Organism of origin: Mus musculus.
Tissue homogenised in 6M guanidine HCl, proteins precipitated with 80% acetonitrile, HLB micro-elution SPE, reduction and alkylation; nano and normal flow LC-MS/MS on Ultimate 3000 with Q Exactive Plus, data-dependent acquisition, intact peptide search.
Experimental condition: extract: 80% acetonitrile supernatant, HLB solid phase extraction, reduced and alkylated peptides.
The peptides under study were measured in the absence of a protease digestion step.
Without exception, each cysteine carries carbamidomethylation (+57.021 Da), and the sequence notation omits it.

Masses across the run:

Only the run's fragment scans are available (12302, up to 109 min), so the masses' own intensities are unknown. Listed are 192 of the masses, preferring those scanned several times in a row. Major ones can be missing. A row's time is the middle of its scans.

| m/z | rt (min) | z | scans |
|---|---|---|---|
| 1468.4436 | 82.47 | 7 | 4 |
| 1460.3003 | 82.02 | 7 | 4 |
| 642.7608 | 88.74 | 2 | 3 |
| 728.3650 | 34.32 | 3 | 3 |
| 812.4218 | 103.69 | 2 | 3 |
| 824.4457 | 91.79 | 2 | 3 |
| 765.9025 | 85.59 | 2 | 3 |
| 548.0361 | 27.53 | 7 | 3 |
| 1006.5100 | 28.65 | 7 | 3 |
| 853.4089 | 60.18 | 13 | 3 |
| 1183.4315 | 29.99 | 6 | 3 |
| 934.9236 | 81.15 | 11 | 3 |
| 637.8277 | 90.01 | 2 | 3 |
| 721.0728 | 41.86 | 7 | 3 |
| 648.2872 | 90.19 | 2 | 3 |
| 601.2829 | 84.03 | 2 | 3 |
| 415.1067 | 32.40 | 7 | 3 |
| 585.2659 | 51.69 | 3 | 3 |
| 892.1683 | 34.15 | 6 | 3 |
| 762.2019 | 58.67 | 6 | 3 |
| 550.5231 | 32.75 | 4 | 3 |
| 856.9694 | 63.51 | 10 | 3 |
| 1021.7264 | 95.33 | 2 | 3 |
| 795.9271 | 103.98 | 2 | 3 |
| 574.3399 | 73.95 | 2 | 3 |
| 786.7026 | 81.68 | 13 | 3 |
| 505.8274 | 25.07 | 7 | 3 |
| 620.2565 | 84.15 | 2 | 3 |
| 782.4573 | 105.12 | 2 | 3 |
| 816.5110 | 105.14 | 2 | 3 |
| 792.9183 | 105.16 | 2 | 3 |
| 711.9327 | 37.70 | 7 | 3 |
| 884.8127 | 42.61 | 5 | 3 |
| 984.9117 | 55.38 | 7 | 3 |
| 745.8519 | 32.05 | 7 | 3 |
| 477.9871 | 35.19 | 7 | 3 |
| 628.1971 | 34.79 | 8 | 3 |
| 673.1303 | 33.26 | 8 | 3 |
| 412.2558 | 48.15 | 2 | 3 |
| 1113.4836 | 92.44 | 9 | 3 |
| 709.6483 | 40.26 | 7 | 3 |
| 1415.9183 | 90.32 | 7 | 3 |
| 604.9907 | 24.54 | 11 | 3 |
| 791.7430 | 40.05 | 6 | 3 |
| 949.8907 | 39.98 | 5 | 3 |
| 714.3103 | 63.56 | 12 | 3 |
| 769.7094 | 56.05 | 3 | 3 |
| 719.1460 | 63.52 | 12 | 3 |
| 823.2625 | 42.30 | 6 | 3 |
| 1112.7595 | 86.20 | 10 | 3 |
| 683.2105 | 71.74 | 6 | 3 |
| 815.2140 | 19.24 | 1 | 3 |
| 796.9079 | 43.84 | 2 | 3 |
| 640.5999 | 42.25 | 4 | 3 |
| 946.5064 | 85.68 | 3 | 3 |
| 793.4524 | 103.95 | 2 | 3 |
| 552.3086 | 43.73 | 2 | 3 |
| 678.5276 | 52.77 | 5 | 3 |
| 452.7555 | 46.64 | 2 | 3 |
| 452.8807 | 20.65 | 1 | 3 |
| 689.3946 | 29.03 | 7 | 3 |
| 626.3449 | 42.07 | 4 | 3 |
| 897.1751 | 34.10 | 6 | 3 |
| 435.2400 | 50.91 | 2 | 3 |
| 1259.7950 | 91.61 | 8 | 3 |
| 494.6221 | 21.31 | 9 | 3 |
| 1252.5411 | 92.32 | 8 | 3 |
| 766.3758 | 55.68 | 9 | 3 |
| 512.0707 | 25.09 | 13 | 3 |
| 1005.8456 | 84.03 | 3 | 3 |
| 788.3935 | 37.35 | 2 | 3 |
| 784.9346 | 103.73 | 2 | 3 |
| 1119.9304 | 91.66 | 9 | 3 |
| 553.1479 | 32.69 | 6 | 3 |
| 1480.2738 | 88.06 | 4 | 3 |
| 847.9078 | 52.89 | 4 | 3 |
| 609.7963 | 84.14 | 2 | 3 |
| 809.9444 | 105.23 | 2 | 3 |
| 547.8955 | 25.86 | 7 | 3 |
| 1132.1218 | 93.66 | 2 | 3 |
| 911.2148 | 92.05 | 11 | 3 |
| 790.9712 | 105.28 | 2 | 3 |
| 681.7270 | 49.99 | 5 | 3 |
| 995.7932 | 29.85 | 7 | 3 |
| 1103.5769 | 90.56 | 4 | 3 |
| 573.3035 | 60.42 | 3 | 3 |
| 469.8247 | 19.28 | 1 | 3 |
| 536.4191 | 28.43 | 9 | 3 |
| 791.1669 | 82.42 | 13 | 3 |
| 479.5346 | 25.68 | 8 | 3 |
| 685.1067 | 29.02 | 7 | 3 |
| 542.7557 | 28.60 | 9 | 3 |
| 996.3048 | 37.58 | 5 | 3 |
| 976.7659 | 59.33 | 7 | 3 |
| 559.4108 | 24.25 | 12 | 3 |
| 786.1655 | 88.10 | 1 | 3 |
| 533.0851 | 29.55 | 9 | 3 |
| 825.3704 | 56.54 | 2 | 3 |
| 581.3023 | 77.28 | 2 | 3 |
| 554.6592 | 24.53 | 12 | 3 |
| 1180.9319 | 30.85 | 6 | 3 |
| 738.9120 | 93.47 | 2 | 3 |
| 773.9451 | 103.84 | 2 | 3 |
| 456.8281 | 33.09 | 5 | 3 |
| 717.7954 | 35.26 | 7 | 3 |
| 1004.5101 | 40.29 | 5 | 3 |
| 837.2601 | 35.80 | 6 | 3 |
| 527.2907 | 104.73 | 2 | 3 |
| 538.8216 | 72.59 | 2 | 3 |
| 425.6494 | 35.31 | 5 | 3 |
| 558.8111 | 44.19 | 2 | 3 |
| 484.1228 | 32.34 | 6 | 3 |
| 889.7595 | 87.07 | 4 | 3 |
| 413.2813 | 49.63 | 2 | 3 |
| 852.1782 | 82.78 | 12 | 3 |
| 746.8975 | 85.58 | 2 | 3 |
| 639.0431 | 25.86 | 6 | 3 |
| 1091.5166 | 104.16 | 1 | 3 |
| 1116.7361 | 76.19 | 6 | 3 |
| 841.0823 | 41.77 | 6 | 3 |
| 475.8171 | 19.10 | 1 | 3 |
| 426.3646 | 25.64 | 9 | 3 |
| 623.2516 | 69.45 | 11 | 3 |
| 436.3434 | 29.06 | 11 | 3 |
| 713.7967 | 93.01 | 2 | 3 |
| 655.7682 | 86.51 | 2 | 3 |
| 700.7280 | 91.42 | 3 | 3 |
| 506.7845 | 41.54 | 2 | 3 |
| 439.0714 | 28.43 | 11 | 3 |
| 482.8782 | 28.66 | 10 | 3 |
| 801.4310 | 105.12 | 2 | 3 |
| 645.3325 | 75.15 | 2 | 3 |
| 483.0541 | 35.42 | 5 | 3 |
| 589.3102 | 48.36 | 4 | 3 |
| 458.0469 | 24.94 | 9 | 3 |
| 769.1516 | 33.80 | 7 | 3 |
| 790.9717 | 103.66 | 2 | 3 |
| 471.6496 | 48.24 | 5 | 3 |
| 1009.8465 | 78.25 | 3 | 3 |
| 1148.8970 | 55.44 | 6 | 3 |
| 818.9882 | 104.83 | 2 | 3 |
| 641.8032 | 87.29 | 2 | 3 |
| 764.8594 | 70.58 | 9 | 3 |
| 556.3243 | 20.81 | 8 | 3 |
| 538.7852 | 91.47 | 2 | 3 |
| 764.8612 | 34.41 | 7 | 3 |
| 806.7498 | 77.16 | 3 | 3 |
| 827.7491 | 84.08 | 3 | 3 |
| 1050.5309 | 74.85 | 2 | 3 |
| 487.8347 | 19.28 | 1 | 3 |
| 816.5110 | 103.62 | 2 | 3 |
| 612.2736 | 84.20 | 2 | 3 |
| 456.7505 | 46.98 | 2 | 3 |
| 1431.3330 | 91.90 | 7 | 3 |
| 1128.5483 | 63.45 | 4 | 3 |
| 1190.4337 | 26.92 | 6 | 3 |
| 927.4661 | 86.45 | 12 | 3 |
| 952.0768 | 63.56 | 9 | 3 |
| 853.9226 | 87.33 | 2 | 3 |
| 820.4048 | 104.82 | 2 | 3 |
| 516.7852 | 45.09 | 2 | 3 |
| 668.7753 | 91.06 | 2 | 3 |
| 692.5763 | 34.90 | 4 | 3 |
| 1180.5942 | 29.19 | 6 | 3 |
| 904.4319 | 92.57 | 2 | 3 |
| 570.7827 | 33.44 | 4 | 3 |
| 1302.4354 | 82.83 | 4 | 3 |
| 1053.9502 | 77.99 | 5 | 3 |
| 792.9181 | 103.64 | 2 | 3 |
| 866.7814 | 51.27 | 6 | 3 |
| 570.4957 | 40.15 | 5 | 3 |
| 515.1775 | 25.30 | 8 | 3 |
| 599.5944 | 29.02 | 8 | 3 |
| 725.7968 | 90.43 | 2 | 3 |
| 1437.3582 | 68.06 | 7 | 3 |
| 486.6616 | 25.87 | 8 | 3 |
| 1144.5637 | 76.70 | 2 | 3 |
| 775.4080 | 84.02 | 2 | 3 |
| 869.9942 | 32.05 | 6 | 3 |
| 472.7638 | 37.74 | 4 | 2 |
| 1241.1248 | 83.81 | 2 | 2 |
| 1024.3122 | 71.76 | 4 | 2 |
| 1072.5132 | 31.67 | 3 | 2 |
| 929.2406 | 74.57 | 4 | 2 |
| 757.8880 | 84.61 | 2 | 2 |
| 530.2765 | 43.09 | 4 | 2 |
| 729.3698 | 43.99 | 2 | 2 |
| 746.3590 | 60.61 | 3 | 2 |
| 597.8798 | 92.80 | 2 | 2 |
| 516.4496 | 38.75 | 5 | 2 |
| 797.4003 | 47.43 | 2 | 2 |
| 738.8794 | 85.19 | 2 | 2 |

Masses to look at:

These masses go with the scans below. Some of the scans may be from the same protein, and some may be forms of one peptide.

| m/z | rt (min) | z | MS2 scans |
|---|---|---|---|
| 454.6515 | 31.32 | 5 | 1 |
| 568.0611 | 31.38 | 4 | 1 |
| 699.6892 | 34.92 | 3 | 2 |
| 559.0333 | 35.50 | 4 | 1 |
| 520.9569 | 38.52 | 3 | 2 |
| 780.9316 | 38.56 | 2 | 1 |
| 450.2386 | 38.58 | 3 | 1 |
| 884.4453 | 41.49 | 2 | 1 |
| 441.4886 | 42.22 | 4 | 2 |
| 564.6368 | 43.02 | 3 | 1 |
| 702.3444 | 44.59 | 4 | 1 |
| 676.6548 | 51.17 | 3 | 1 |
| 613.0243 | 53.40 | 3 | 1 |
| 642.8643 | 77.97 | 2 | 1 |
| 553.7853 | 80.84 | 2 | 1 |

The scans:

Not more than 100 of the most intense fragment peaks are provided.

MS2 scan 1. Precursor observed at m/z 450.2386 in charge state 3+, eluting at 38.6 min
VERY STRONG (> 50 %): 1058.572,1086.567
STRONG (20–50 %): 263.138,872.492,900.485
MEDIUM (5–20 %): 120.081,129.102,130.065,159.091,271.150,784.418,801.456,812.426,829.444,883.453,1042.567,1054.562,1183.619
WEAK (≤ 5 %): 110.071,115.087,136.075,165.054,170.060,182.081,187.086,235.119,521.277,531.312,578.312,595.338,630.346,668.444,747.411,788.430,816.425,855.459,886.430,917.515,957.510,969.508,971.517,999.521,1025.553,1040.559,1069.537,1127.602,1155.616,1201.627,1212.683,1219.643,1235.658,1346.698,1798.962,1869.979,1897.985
What it could be: {"GGRPARPHAWPF": "95%"}
Protein: Neutrophil elastase (Elane, Q3UP87)
Assigned peaks:
imm(H): 110.071
imm(F): 120.081
imm(W): 159.091
internal-PH: 235.119
y2+: 263.138
b3+: 271.150
b6-NH3+: 578.312
b6+: 595.338
internal-PARPHA: 630.346
a8+: 801.456
b8-NH3+: 812.426
b8+: 829.444
a9+: 872.492
b9-NH3+: 883.453
b9+: 900.485
a10+: 1058.572
b10-NH3+: 1069.537
b10+: 1086.567
a11+: 1155.616
b11+: 1183.619

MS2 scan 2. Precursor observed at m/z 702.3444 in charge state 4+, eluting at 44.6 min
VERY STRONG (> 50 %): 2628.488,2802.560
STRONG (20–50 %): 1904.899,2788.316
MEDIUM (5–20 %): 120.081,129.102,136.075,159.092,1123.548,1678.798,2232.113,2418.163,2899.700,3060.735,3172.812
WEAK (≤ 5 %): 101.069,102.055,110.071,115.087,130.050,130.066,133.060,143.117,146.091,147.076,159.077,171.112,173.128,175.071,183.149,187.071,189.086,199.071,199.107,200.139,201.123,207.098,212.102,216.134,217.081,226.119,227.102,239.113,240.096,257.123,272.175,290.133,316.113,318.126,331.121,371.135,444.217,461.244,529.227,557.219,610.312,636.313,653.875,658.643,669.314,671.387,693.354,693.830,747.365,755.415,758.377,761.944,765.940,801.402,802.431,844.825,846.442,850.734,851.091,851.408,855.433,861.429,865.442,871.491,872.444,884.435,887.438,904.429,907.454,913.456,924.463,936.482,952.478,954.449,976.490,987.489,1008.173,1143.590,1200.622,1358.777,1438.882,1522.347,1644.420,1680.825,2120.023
What it could be: {"QQMWISKPEYDEAGPSIVHRKCF": "99%"}
Protein: Actin, gamma-enteric smooth muscle (Actg2, P63268)
Assigned peaks:
a1+: 101.069
imm(E): 102.055
imm(H): 110.071
imm(F): 120.081
imm(Y): 136.075
imm(W): 159.092
internal-AGP: 226.119
b2-H2O+: 239.113
b2-NH3+: 240.096
b2+: 257.123
internal-DEA: 316.113
b3-NH3+: 371.135
b4-NH3+: 557.219
y4+: 610.312
b5-H2O+: 669.314
y5+: 747.365
y13++: 758.377
y6+: 846.442
y21+++: 850.734
b7-H2O+: 884.435
y15++: 904.429
y9+: 1143.590
y10+: 1200.622
y14+: 1678.798
y16+: 1904.899
y18+: 2120.023

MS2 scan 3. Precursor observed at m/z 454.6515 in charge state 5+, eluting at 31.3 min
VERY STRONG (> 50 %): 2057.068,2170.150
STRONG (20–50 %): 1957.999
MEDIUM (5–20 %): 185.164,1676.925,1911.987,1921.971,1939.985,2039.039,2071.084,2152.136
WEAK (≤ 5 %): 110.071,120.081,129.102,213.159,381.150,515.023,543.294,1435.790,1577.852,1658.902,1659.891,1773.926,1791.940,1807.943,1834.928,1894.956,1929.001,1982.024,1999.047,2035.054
What it could be: {"VLGAHDLRRQERTRQTFSV": "90%"}
Protein: Neutrophil elastase (Elane, Q3UP87)
Assigned peaks:
imm(H): 110.071
imm(F): 120.081
a2+: 185.164
b2+: 213.159
internal-GAHD: 381.150
internal-ERTR: 543.294
y13-H2O+: 1658.902
y13-NH3+: 1659.891
y13+: 1676.925
y14-H2O+: 1773.926
y14+: 1791.940
y15-NH3+: 1911.987
y15+: 1929.001
y16-H2O+: 1982.024
y17-H2O+: 2039.039
y17+: 2057.068
b18+: 2152.136
y18+: 2170.150

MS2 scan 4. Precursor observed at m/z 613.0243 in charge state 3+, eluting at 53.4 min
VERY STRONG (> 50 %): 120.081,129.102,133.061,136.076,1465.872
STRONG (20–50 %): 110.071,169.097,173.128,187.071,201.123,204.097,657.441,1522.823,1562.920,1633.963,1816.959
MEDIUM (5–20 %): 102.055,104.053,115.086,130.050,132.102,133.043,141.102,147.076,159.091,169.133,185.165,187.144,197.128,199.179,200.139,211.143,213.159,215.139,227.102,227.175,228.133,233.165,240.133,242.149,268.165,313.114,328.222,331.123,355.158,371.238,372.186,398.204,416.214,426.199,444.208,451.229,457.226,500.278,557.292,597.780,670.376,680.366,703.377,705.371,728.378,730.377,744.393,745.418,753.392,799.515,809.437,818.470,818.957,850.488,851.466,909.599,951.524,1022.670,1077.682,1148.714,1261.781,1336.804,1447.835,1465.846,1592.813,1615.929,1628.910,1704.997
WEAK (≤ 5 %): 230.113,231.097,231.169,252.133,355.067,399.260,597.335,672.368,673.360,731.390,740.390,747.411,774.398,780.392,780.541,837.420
What it could be: {"ESNLIKVRGLLIEPAAN": "90%"}
Protein: Protein-glutamine gamma-glutamyltransferase 2 (Tgm2, P21981)
Assigned peaks:
a1+: 102.055
y1+: 133.061
y2-NH3+: 187.071
y2+: 204.097
internal-PAA: 240.133
b3-H2O+: 313.114
b3+: 331.123
y4-NH3+: 355.158
y4+: 372.186
a4+: 416.214
b4-H2O+: 426.199
b4+: 444.208
b5+: 557.292
b13+: 1465.872
b14+: 1562.920
b15+: 1633.963
b16+: 1704.997

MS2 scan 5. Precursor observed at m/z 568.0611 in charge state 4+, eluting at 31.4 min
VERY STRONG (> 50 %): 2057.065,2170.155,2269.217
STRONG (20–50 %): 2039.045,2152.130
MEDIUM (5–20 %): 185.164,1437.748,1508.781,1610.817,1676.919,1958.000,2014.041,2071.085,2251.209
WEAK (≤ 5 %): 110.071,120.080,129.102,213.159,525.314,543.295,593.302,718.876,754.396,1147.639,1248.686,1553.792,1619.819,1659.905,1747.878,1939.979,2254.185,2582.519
The same neutral mass as scan 3, in a different charge state and at about the same time. The peaks in common include that scan's b2+, b18+, y13+, y17+ and y18+.
What it could be: {"VLGAHDLRRQERTRQTFSV": "60%", "something else": "40%"}
Protein: Neutrophil elastase (Elane, Q3UP87), if the peptide is right
Assigned peaks:
imm(H): 110.071
imm(F): 120.080
a2+: 185.164
b2+: 213.159
y18++++: 543.295
b6+: 593.302
y13-NH3+: 1659.905
y13+: 1676.919
y17-H2O+: 2039.045
y17+: 2057.065
b18+: 2152.130
y18+: 2170.155
prec+: 2269.217
Looks chimeric with: RAPSIHGGSGGRGVSVSSTRFVT, charge 4, m/z 568.80; its peaks: b5+ 525.314, y16+ 1553.792, y17+ 1610.817, y18+ 1747.878

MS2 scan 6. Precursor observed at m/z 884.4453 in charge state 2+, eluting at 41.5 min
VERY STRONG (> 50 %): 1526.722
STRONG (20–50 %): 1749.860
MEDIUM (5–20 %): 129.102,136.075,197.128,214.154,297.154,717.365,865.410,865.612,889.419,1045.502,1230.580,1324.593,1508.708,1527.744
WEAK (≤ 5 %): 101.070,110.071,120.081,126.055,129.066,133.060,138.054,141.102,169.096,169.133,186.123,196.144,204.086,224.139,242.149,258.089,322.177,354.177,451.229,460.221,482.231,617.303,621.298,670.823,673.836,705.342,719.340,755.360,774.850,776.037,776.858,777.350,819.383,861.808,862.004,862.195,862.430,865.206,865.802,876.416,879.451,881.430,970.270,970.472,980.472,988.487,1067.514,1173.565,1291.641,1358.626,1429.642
What it could be: {"QLPAQGQGVGDRTPCLA": "99%"}
Protein: Neutrophil elastase (Elane, Q3UP87)
Assigned peaks:
a1+: 101.070
internal-PA-CO: 141.102
internal-PA: 169.096
a2+: 214.154
b2-H2O+: 224.139
b2+: 242.149
internal-PC: 258.089
internal-PAQ: 297.154
b3-NH3+: 322.177
internal-PAQG: 354.177
y4+: 460.221
internal-PAQGQ: 482.231
y13-H2O++: 670.823
y6+: 717.365
y15-NH3++: 755.360
b15-NH3++: 774.850
b9-NH3+: 862.430
b9+: 879.451
y8+: 889.419
y9-H2O+: 970.472
y9+: 988.487
y10+: 1045.502
y11+: 1173.565
y12+: 1230.580
b13-NH3+: 1291.641
y13+: 1358.626
y15-H2O+: 1508.708
y15+: 1526.722

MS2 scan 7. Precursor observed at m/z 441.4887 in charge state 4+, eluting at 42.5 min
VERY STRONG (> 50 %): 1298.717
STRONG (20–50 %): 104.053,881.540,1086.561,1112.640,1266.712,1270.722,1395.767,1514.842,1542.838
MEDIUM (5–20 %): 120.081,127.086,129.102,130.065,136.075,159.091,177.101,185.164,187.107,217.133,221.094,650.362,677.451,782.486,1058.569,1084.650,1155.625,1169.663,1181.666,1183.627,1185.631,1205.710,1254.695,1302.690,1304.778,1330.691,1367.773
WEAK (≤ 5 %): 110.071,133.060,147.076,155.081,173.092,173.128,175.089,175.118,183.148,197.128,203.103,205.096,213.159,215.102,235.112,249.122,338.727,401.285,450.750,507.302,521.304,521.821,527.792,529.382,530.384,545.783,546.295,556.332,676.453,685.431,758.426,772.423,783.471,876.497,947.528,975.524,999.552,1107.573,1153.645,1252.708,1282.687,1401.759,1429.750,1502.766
What it could be: {"IVGGRPARPHAWPFMA": "90%"}
Protein: Neutrophil elastase (Elane, Q3UP87)
Assigned peaks:
imm(M): 104.053
imm(H): 110.071
imm(F): 120.081
imm(W): 159.091
a2+: 185.164
b2+: 213.159
y2+: 221.094
b10++: 521.304
b11+: 1112.640
a12+: 1270.722
b12+: 1298.717
a13+: 1367.773
b13+: 1395.767
a14+: 1514.842
b14+: 1542.838

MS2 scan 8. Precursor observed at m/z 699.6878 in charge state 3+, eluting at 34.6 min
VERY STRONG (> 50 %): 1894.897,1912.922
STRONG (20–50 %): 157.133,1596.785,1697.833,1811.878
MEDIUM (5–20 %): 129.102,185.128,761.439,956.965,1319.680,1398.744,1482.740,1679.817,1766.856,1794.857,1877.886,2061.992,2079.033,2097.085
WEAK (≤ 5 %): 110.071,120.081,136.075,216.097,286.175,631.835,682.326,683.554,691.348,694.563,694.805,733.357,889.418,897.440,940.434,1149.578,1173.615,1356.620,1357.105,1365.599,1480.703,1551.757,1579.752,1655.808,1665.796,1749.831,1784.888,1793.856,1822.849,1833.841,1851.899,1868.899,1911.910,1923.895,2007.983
What it could be: {"AITNTNYGICLDSRRSKQ": "99%"}
Protein: Colipase (Clps, Q9CQC2)
Assigned peaks:
imm(Y): 136.075
a2+: 157.133
b2+: 185.128
internal-TN: 216.097
b3+: 286.175
y10++: 631.835
y12-NH3++: 733.357
y6+: 761.439
y15-H2O++: 897.440
y16++: 956.965
y9+: 1149.578
y11+: 1319.680
y12+: 1482.740
a14+: 1551.757
b14+: 1579.752
y13+: 1596.785
y14-H2O+: 1679.817
y14+: 1697.833
y15-H2O+: 1793.856
y15-NH3+: 1794.857
y15+: 1811.878
y16-H2O+: 1894.897
y16+: 1912.922
y17-H2O+: 2007.983

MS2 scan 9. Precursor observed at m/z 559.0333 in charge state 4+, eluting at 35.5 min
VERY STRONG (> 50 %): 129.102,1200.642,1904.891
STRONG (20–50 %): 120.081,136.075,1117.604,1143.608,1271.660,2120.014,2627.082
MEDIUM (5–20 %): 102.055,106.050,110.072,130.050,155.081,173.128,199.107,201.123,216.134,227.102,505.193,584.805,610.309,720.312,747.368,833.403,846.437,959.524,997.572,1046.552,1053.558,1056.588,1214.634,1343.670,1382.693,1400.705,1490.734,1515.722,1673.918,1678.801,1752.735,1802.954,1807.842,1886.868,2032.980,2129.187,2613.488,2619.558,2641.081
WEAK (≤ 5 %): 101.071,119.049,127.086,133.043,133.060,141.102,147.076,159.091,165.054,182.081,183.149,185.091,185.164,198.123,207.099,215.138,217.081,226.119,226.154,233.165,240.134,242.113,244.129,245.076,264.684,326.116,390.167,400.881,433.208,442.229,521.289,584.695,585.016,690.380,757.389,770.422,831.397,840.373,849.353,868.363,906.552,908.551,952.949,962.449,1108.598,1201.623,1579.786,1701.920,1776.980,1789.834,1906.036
Relative to scan 2, this peptide measures about 573.24 Da lighter. The peaks in common include scan 2's y4+, y5+, y6+, y9+, y14+, y16+ and y18+.
What it could be: {"ISKPEYDEAGPSIVHRKCF": "99%"}
Protein: Actin, gamma-enteric smooth muscle (Actg2, P63268)
Assigned peaks:
imm(E): 102.055
imm(H): 110.072
imm(F): 120.081
internal-GP-CO: 127.086
imm(C(cam)): 133.043
imm(Y): 136.075
internal-GP: 155.081
a2+: 173.128
internal-PS: 185.091
internal-SK-H2O: 198.123
internal-PE-CO: 199.107
b2+: 201.123
internal-SK: 216.134
internal-DE-CO: 217.081
internal-AGP: 226.119
internal-KP: 226.154
internal-PE: 227.102
internal-GPS: 242.113
internal-DE: 245.076
y2+: 326.116
internal-PEY: 390.167
y10+++: 400.881
internal-SKPE: 442.229
internal-PEYD: 505.193
y4+: 610.309
y5+: 747.368
b7+: 833.403
y6+: 846.437
y16++: 952.949
y7+: 959.524
b8+: 962.449
y8+: 1046.552
y9+: 1143.608
y11+: 1271.660
y12-H2O+: 1382.693
y12+: 1400.705
y13+: 1515.722
y14+: 1678.801
y15-H2O+: 1789.834
y15+: 1807.842
y16-H2O+: 1886.868
y16+: 1904.891
y17+: 2032.980
y18+: 2120.014

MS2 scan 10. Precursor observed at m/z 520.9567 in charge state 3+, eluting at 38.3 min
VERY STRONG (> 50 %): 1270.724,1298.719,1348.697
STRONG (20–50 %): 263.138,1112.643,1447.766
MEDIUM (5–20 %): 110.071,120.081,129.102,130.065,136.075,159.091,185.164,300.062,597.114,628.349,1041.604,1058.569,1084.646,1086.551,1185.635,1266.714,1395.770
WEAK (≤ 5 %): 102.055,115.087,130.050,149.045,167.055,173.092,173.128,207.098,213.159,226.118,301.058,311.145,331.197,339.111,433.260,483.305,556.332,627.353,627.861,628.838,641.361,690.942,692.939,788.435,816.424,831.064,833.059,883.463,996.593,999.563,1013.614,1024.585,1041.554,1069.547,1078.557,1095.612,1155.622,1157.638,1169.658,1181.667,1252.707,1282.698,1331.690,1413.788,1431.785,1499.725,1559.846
Compared with scan 7, the neutral mass is about 202.08 Da lighter. The peaks in common include that scan's b2+, b11+, b12+ and b13+.
What it could be: {"IVGGRPARPHAWPF": "99%"}
Protein: Neutrophil elastase (Elane, Q3UP87)
Assigned peaks:
imm(H): 110.071
imm(F): 120.081
imm(W): 159.091
a2+: 185.164
b2+: 213.159
y2+: 263.138
b5+: 483.305
a10+: 1013.614
b10-NH3+: 1024.585
b10+: 1041.604
y9+: 1078.557
a11+: 1084.646
b11-NH3+: 1095.612
b11+: 1112.643
a12+: 1270.724
b12+: 1298.719
y12+: 1348.697
b13+: 1395.770
y13+: 1447.766

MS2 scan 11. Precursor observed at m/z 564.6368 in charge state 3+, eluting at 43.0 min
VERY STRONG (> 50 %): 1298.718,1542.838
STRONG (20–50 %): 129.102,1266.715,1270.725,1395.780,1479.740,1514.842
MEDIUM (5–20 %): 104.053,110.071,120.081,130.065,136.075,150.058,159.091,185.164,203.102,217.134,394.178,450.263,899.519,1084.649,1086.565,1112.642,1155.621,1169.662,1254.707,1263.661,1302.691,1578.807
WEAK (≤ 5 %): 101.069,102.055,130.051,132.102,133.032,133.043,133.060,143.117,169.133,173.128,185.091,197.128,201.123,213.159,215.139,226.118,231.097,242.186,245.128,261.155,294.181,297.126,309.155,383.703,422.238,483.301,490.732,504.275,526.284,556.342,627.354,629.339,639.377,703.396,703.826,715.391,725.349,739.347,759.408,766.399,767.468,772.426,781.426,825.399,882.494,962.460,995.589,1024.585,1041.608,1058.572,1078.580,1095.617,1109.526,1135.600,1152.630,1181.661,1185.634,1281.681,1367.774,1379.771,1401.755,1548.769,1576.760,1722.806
Against scan 7, the neutral mass is about 71.04 Da lighter. Shared peaks include scan 7's b2+, b11+, b12+, b13+ and b14+. Moved by the same mass: scan 7's y2+ to 150.058 (y1+ here).
What it could be: {"IVGGRPARPHAWPFM": "99%"}
Protein: Neutrophil elastase (Elane, Q3UP87)
Assigned peaks:
imm(M): 104.053
imm(H): 110.071
imm(F): 120.081
y1+: 150.058
imm(W): 159.091
a2+: 185.164
b2+: 213.159
internal-PF-CO: 217.134
a3+: 242.186
internal-PF: 245.128
y2+: 297.126
y3+: 394.178
b5+: 483.301
b10-NH3+: 1024.585
b10+: 1041.608
a11+: 1084.649
b11-NH3+: 1095.617
b11+: 1112.642
a12+: 1270.725
b12+: 1298.718
a13+: 1367.774
b13+: 1395.780
y13+: 1479.740
a14+: 1514.842
b14+: 1542.838
y14+: 1578.807
Looks chimeric with: MREIVHIQAGQCGNQIGAKF, charge 4, m/z 565.04; its peaks: y2+ 294.181, y4+ 422.238, b5+ 629.339, b6+ 766.399, b9+ 1078.580, b10+ 1135.600, b11+ 1263.661, b15+ 1722.806

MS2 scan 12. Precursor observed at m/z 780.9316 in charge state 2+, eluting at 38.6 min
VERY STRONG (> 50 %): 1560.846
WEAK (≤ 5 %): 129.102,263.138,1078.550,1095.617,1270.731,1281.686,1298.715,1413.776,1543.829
Same neutral mass as scan 10, in a different charge state and at about the same time. Shared peaks include that scan's b12+, y2+ and y9+.
What it could be: {"IVGGRPARPHAWPF": "60%", "something else": "40%"}
Protein: Neutrophil elastase (Elane, Q3UP87), if the peptide is right
Assigned peaks:
y2+: 263.138
y9+: 1078.550
b11-NH3+: 1095.617
a12+: 1270.731
b12-NH3+: 1281.686
b12+: 1298.715
prec+: 1560.846

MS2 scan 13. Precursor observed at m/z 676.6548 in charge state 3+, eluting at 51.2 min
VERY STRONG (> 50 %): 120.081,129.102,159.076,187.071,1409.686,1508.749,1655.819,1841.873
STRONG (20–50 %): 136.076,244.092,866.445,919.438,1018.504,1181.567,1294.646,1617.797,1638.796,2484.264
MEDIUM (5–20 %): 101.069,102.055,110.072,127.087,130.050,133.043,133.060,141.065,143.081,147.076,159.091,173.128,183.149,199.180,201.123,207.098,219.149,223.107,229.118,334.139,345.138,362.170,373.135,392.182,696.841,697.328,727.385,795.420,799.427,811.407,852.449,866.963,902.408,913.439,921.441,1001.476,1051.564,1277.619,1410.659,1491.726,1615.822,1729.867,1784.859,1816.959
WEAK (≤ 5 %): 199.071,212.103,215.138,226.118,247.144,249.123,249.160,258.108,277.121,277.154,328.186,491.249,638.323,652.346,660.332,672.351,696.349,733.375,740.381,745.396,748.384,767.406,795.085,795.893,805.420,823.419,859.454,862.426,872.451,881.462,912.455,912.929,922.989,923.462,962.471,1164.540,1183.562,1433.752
What it could be: {"DAGEFVDLYVPRKCSASN": "98%"}
Protein: Small ribosomal subunit protein eS21 (Rps21, Q9CQR2)
Assigned peaks:
imm(E): 102.055
imm(F): 120.081
imm(C(cam)): 133.043
y1+: 133.060
imm(Y): 136.076
a2+: 159.076
b2+: 187.071
internal-DL-CO: 201.123
internal-FV-CO: 219.149
internal-DL: 229.118
b3+: 244.092
internal-FV: 247.144
internal-LY-CO: 249.160
internal-AGE: 258.108
internal-LY: 277.154
internal-VDL: 328.186
internal-GEF: 334.139
a4+: 345.138
internal-FVD: 362.170
b4+: 373.135
internal-DLY: 392.182
internal-VDLY: 491.249
y8-NH3+: 902.408
y16-NH3++: 912.929
y8+: 919.438
y16++: 921.441
y9-NH3+: 1001.476
y9+: 1018.504
y10-NH3+: 1164.540
y10+: 1181.567
y11-NH3+: 1277.619
y11+: 1294.646
y12+: 1409.686
y13-NH3+: 1491.726
y13+: 1508.749
y14-NH3+: 1638.796
y14+: 1655.819
y15+: 1784.859
y16+: 1841.873

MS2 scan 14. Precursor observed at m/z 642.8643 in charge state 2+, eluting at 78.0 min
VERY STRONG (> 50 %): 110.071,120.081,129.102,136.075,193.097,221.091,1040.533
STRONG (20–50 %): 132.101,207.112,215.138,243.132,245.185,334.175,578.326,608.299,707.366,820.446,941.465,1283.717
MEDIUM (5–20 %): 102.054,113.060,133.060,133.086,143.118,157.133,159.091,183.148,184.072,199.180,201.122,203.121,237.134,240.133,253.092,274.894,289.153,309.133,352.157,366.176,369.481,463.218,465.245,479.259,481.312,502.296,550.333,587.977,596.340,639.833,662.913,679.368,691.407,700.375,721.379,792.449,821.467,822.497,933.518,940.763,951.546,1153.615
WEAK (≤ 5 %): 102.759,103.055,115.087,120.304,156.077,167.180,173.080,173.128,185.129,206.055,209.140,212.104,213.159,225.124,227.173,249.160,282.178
What it could be: {"GYLELLDHVLL": "98%"}
Protein: Talin-1 (Tln1, P26039)
Assigned peaks:
imm(E): 102.054
imm(H): 110.071
y1+: 132.101
imm(Y): 136.075
a2+: 193.097
internal-HV-CO: 209.140
internal-VL: 213.159
internal-LE-CO: 215.138
b2+: 221.091
internal-LE-H2O: 225.124
y2-H2O+: 227.173
internal-HV: 237.134
internal-LE: 243.132
y2+: 245.185
internal-DH: 253.092
b3+: 334.175
internal-LDH: 366.176
b4+: 463.218
internal-LDHV: 465.245
internal-LLDH: 479.259
y4+: 481.312
y5-H2O+: 578.326
y5+: 596.340
y6-H2O+: 691.407
b8+: 941.465
y8+: 951.546
b9+: 1040.533
b10+: 1153.615

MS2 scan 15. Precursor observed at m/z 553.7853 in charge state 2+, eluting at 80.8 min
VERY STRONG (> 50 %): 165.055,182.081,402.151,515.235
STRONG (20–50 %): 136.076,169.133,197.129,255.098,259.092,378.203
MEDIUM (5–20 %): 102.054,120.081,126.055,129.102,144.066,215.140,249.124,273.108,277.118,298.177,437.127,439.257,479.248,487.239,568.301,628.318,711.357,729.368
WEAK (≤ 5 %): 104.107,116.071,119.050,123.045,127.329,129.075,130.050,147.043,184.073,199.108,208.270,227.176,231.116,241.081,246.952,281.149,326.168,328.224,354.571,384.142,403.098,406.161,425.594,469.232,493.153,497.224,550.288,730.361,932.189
What it could be: {"(ac)-TEELITPVY": "99%"}
Protein: Calpain-1 catalytic subunit (Capn1, O35350)
Assigned peaks:
imm(E): 102.054
a1+: 116.071
imm(Y): 136.076
b1+: 144.066
internal-PV-CO: 169.133
y1+: 182.081
internal-PV: 197.129
internal-TP: 199.108
internal-IT: 215.140
internal-LI: 227.176
internal-EE-H2O: 241.081
b2-H2O+: 255.098
internal-EE: 259.092
b2+: 273.108
y2+: 281.149
internal-TPV: 298.177
internal-LIT: 328.224
y3+: 378.203
b3-H2O+: 384.142
b3+: 402.151
y4+: 479.248
a4+: 487.239
b4-H2O+: 497.224
b4+: 515.235
b5+: 628.318
b6-H2O+: 711.357
b6+: 729.368

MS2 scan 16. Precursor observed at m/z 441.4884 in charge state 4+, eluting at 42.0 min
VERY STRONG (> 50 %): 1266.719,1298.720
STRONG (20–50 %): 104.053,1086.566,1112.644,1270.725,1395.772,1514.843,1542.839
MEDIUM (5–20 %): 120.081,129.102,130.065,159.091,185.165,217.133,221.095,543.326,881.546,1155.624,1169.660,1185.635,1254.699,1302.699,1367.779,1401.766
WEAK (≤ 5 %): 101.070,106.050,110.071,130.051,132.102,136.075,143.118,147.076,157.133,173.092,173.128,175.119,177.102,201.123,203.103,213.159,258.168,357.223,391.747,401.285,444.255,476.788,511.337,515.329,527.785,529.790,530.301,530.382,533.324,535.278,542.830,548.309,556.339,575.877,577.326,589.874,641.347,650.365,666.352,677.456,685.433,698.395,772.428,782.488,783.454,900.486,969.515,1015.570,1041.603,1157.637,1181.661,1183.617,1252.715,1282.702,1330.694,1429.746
Same precursor as scan 7. The peaks in common include scan 7's b2+, b11+, b12+, b13+, b14+ and y2+.
What it could be: {"IVGGRPARPHAWPFMA": "90%"}
Protein: Neutrophil elastase (Elane, Q3UP87)
Assigned peaks:
imm(M): 104.053
imm(H): 110.071
imm(F): 120.081
imm(W): 159.091
a2+: 185.165
b2+: 213.159
y2+: 221.095
b11-NH3++: 548.309
b12-NH3++: 641.347
b13++: 698.395
b10+: 1041.603
b11+: 1112.644
a12+: 1270.725
b12+: 1298.720
a13+: 1367.779
b13+: 1395.772
a14+: 1514.843
b14+: 1542.839

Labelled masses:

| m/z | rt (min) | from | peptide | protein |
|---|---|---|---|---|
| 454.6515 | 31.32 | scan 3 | VLGAHDLRRQERTRQTFSV | Elane |
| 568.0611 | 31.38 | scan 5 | VLGAHDLRRQERTRQTFSV (uncertain) | Elane, if the peptide is right |
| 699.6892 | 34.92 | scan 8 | AITNTNYGICLDSRRSKQ | Clps |
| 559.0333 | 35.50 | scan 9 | ISKPEYDEAGPSIVHRKCF | Actg2 |
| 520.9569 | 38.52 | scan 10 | IVGGRPARPHAWPF | Elane |
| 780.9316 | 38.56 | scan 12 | IVGGRPARPHAWPF (uncertain) | Elane, if the peptide is right |
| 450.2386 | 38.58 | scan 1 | GGRPARPHAWPF | Elane |
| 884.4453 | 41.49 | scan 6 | QLPAQGQGVGDRTPCLA | Elane |
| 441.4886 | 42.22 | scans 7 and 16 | IVGGRPARPHAWPFMA | Elane |
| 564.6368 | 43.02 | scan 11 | IVGGRPARPHAWPFM | Elane |
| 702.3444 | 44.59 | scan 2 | QQMWISKPEYDEAGPSIVHRKCF | Actg2 |
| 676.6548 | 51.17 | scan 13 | DAGEFVDLYVPRKCSASN | Rps21 |
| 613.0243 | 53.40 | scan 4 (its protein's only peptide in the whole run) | ESNLIKVRGLLIEPAAN | Tgm2 (rests on one peptide) |
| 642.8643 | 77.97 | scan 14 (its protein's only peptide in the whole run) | GYLELLDHVLL | Tln1 (rests on one peptide) |
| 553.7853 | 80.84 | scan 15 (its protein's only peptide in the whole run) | (ac)-TEELITPVY | Capn1 (rests on one peptide) |

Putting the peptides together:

- Scans 1, 3, 6, 7, 10, 11 and 16: 6 peptides of Neutrophil elastase (Elane, Q3UP87). These scans cover residues 29-44, 82-100 and 136-152 of its 265 residues. Scans 5 and 12 may belong here too.
- Scans 2 and 9: 2 peptides of Actin, gamma-enteric smooth muscle (Actg2, P63268). These scans cover residues 354-376 of its 376 residues.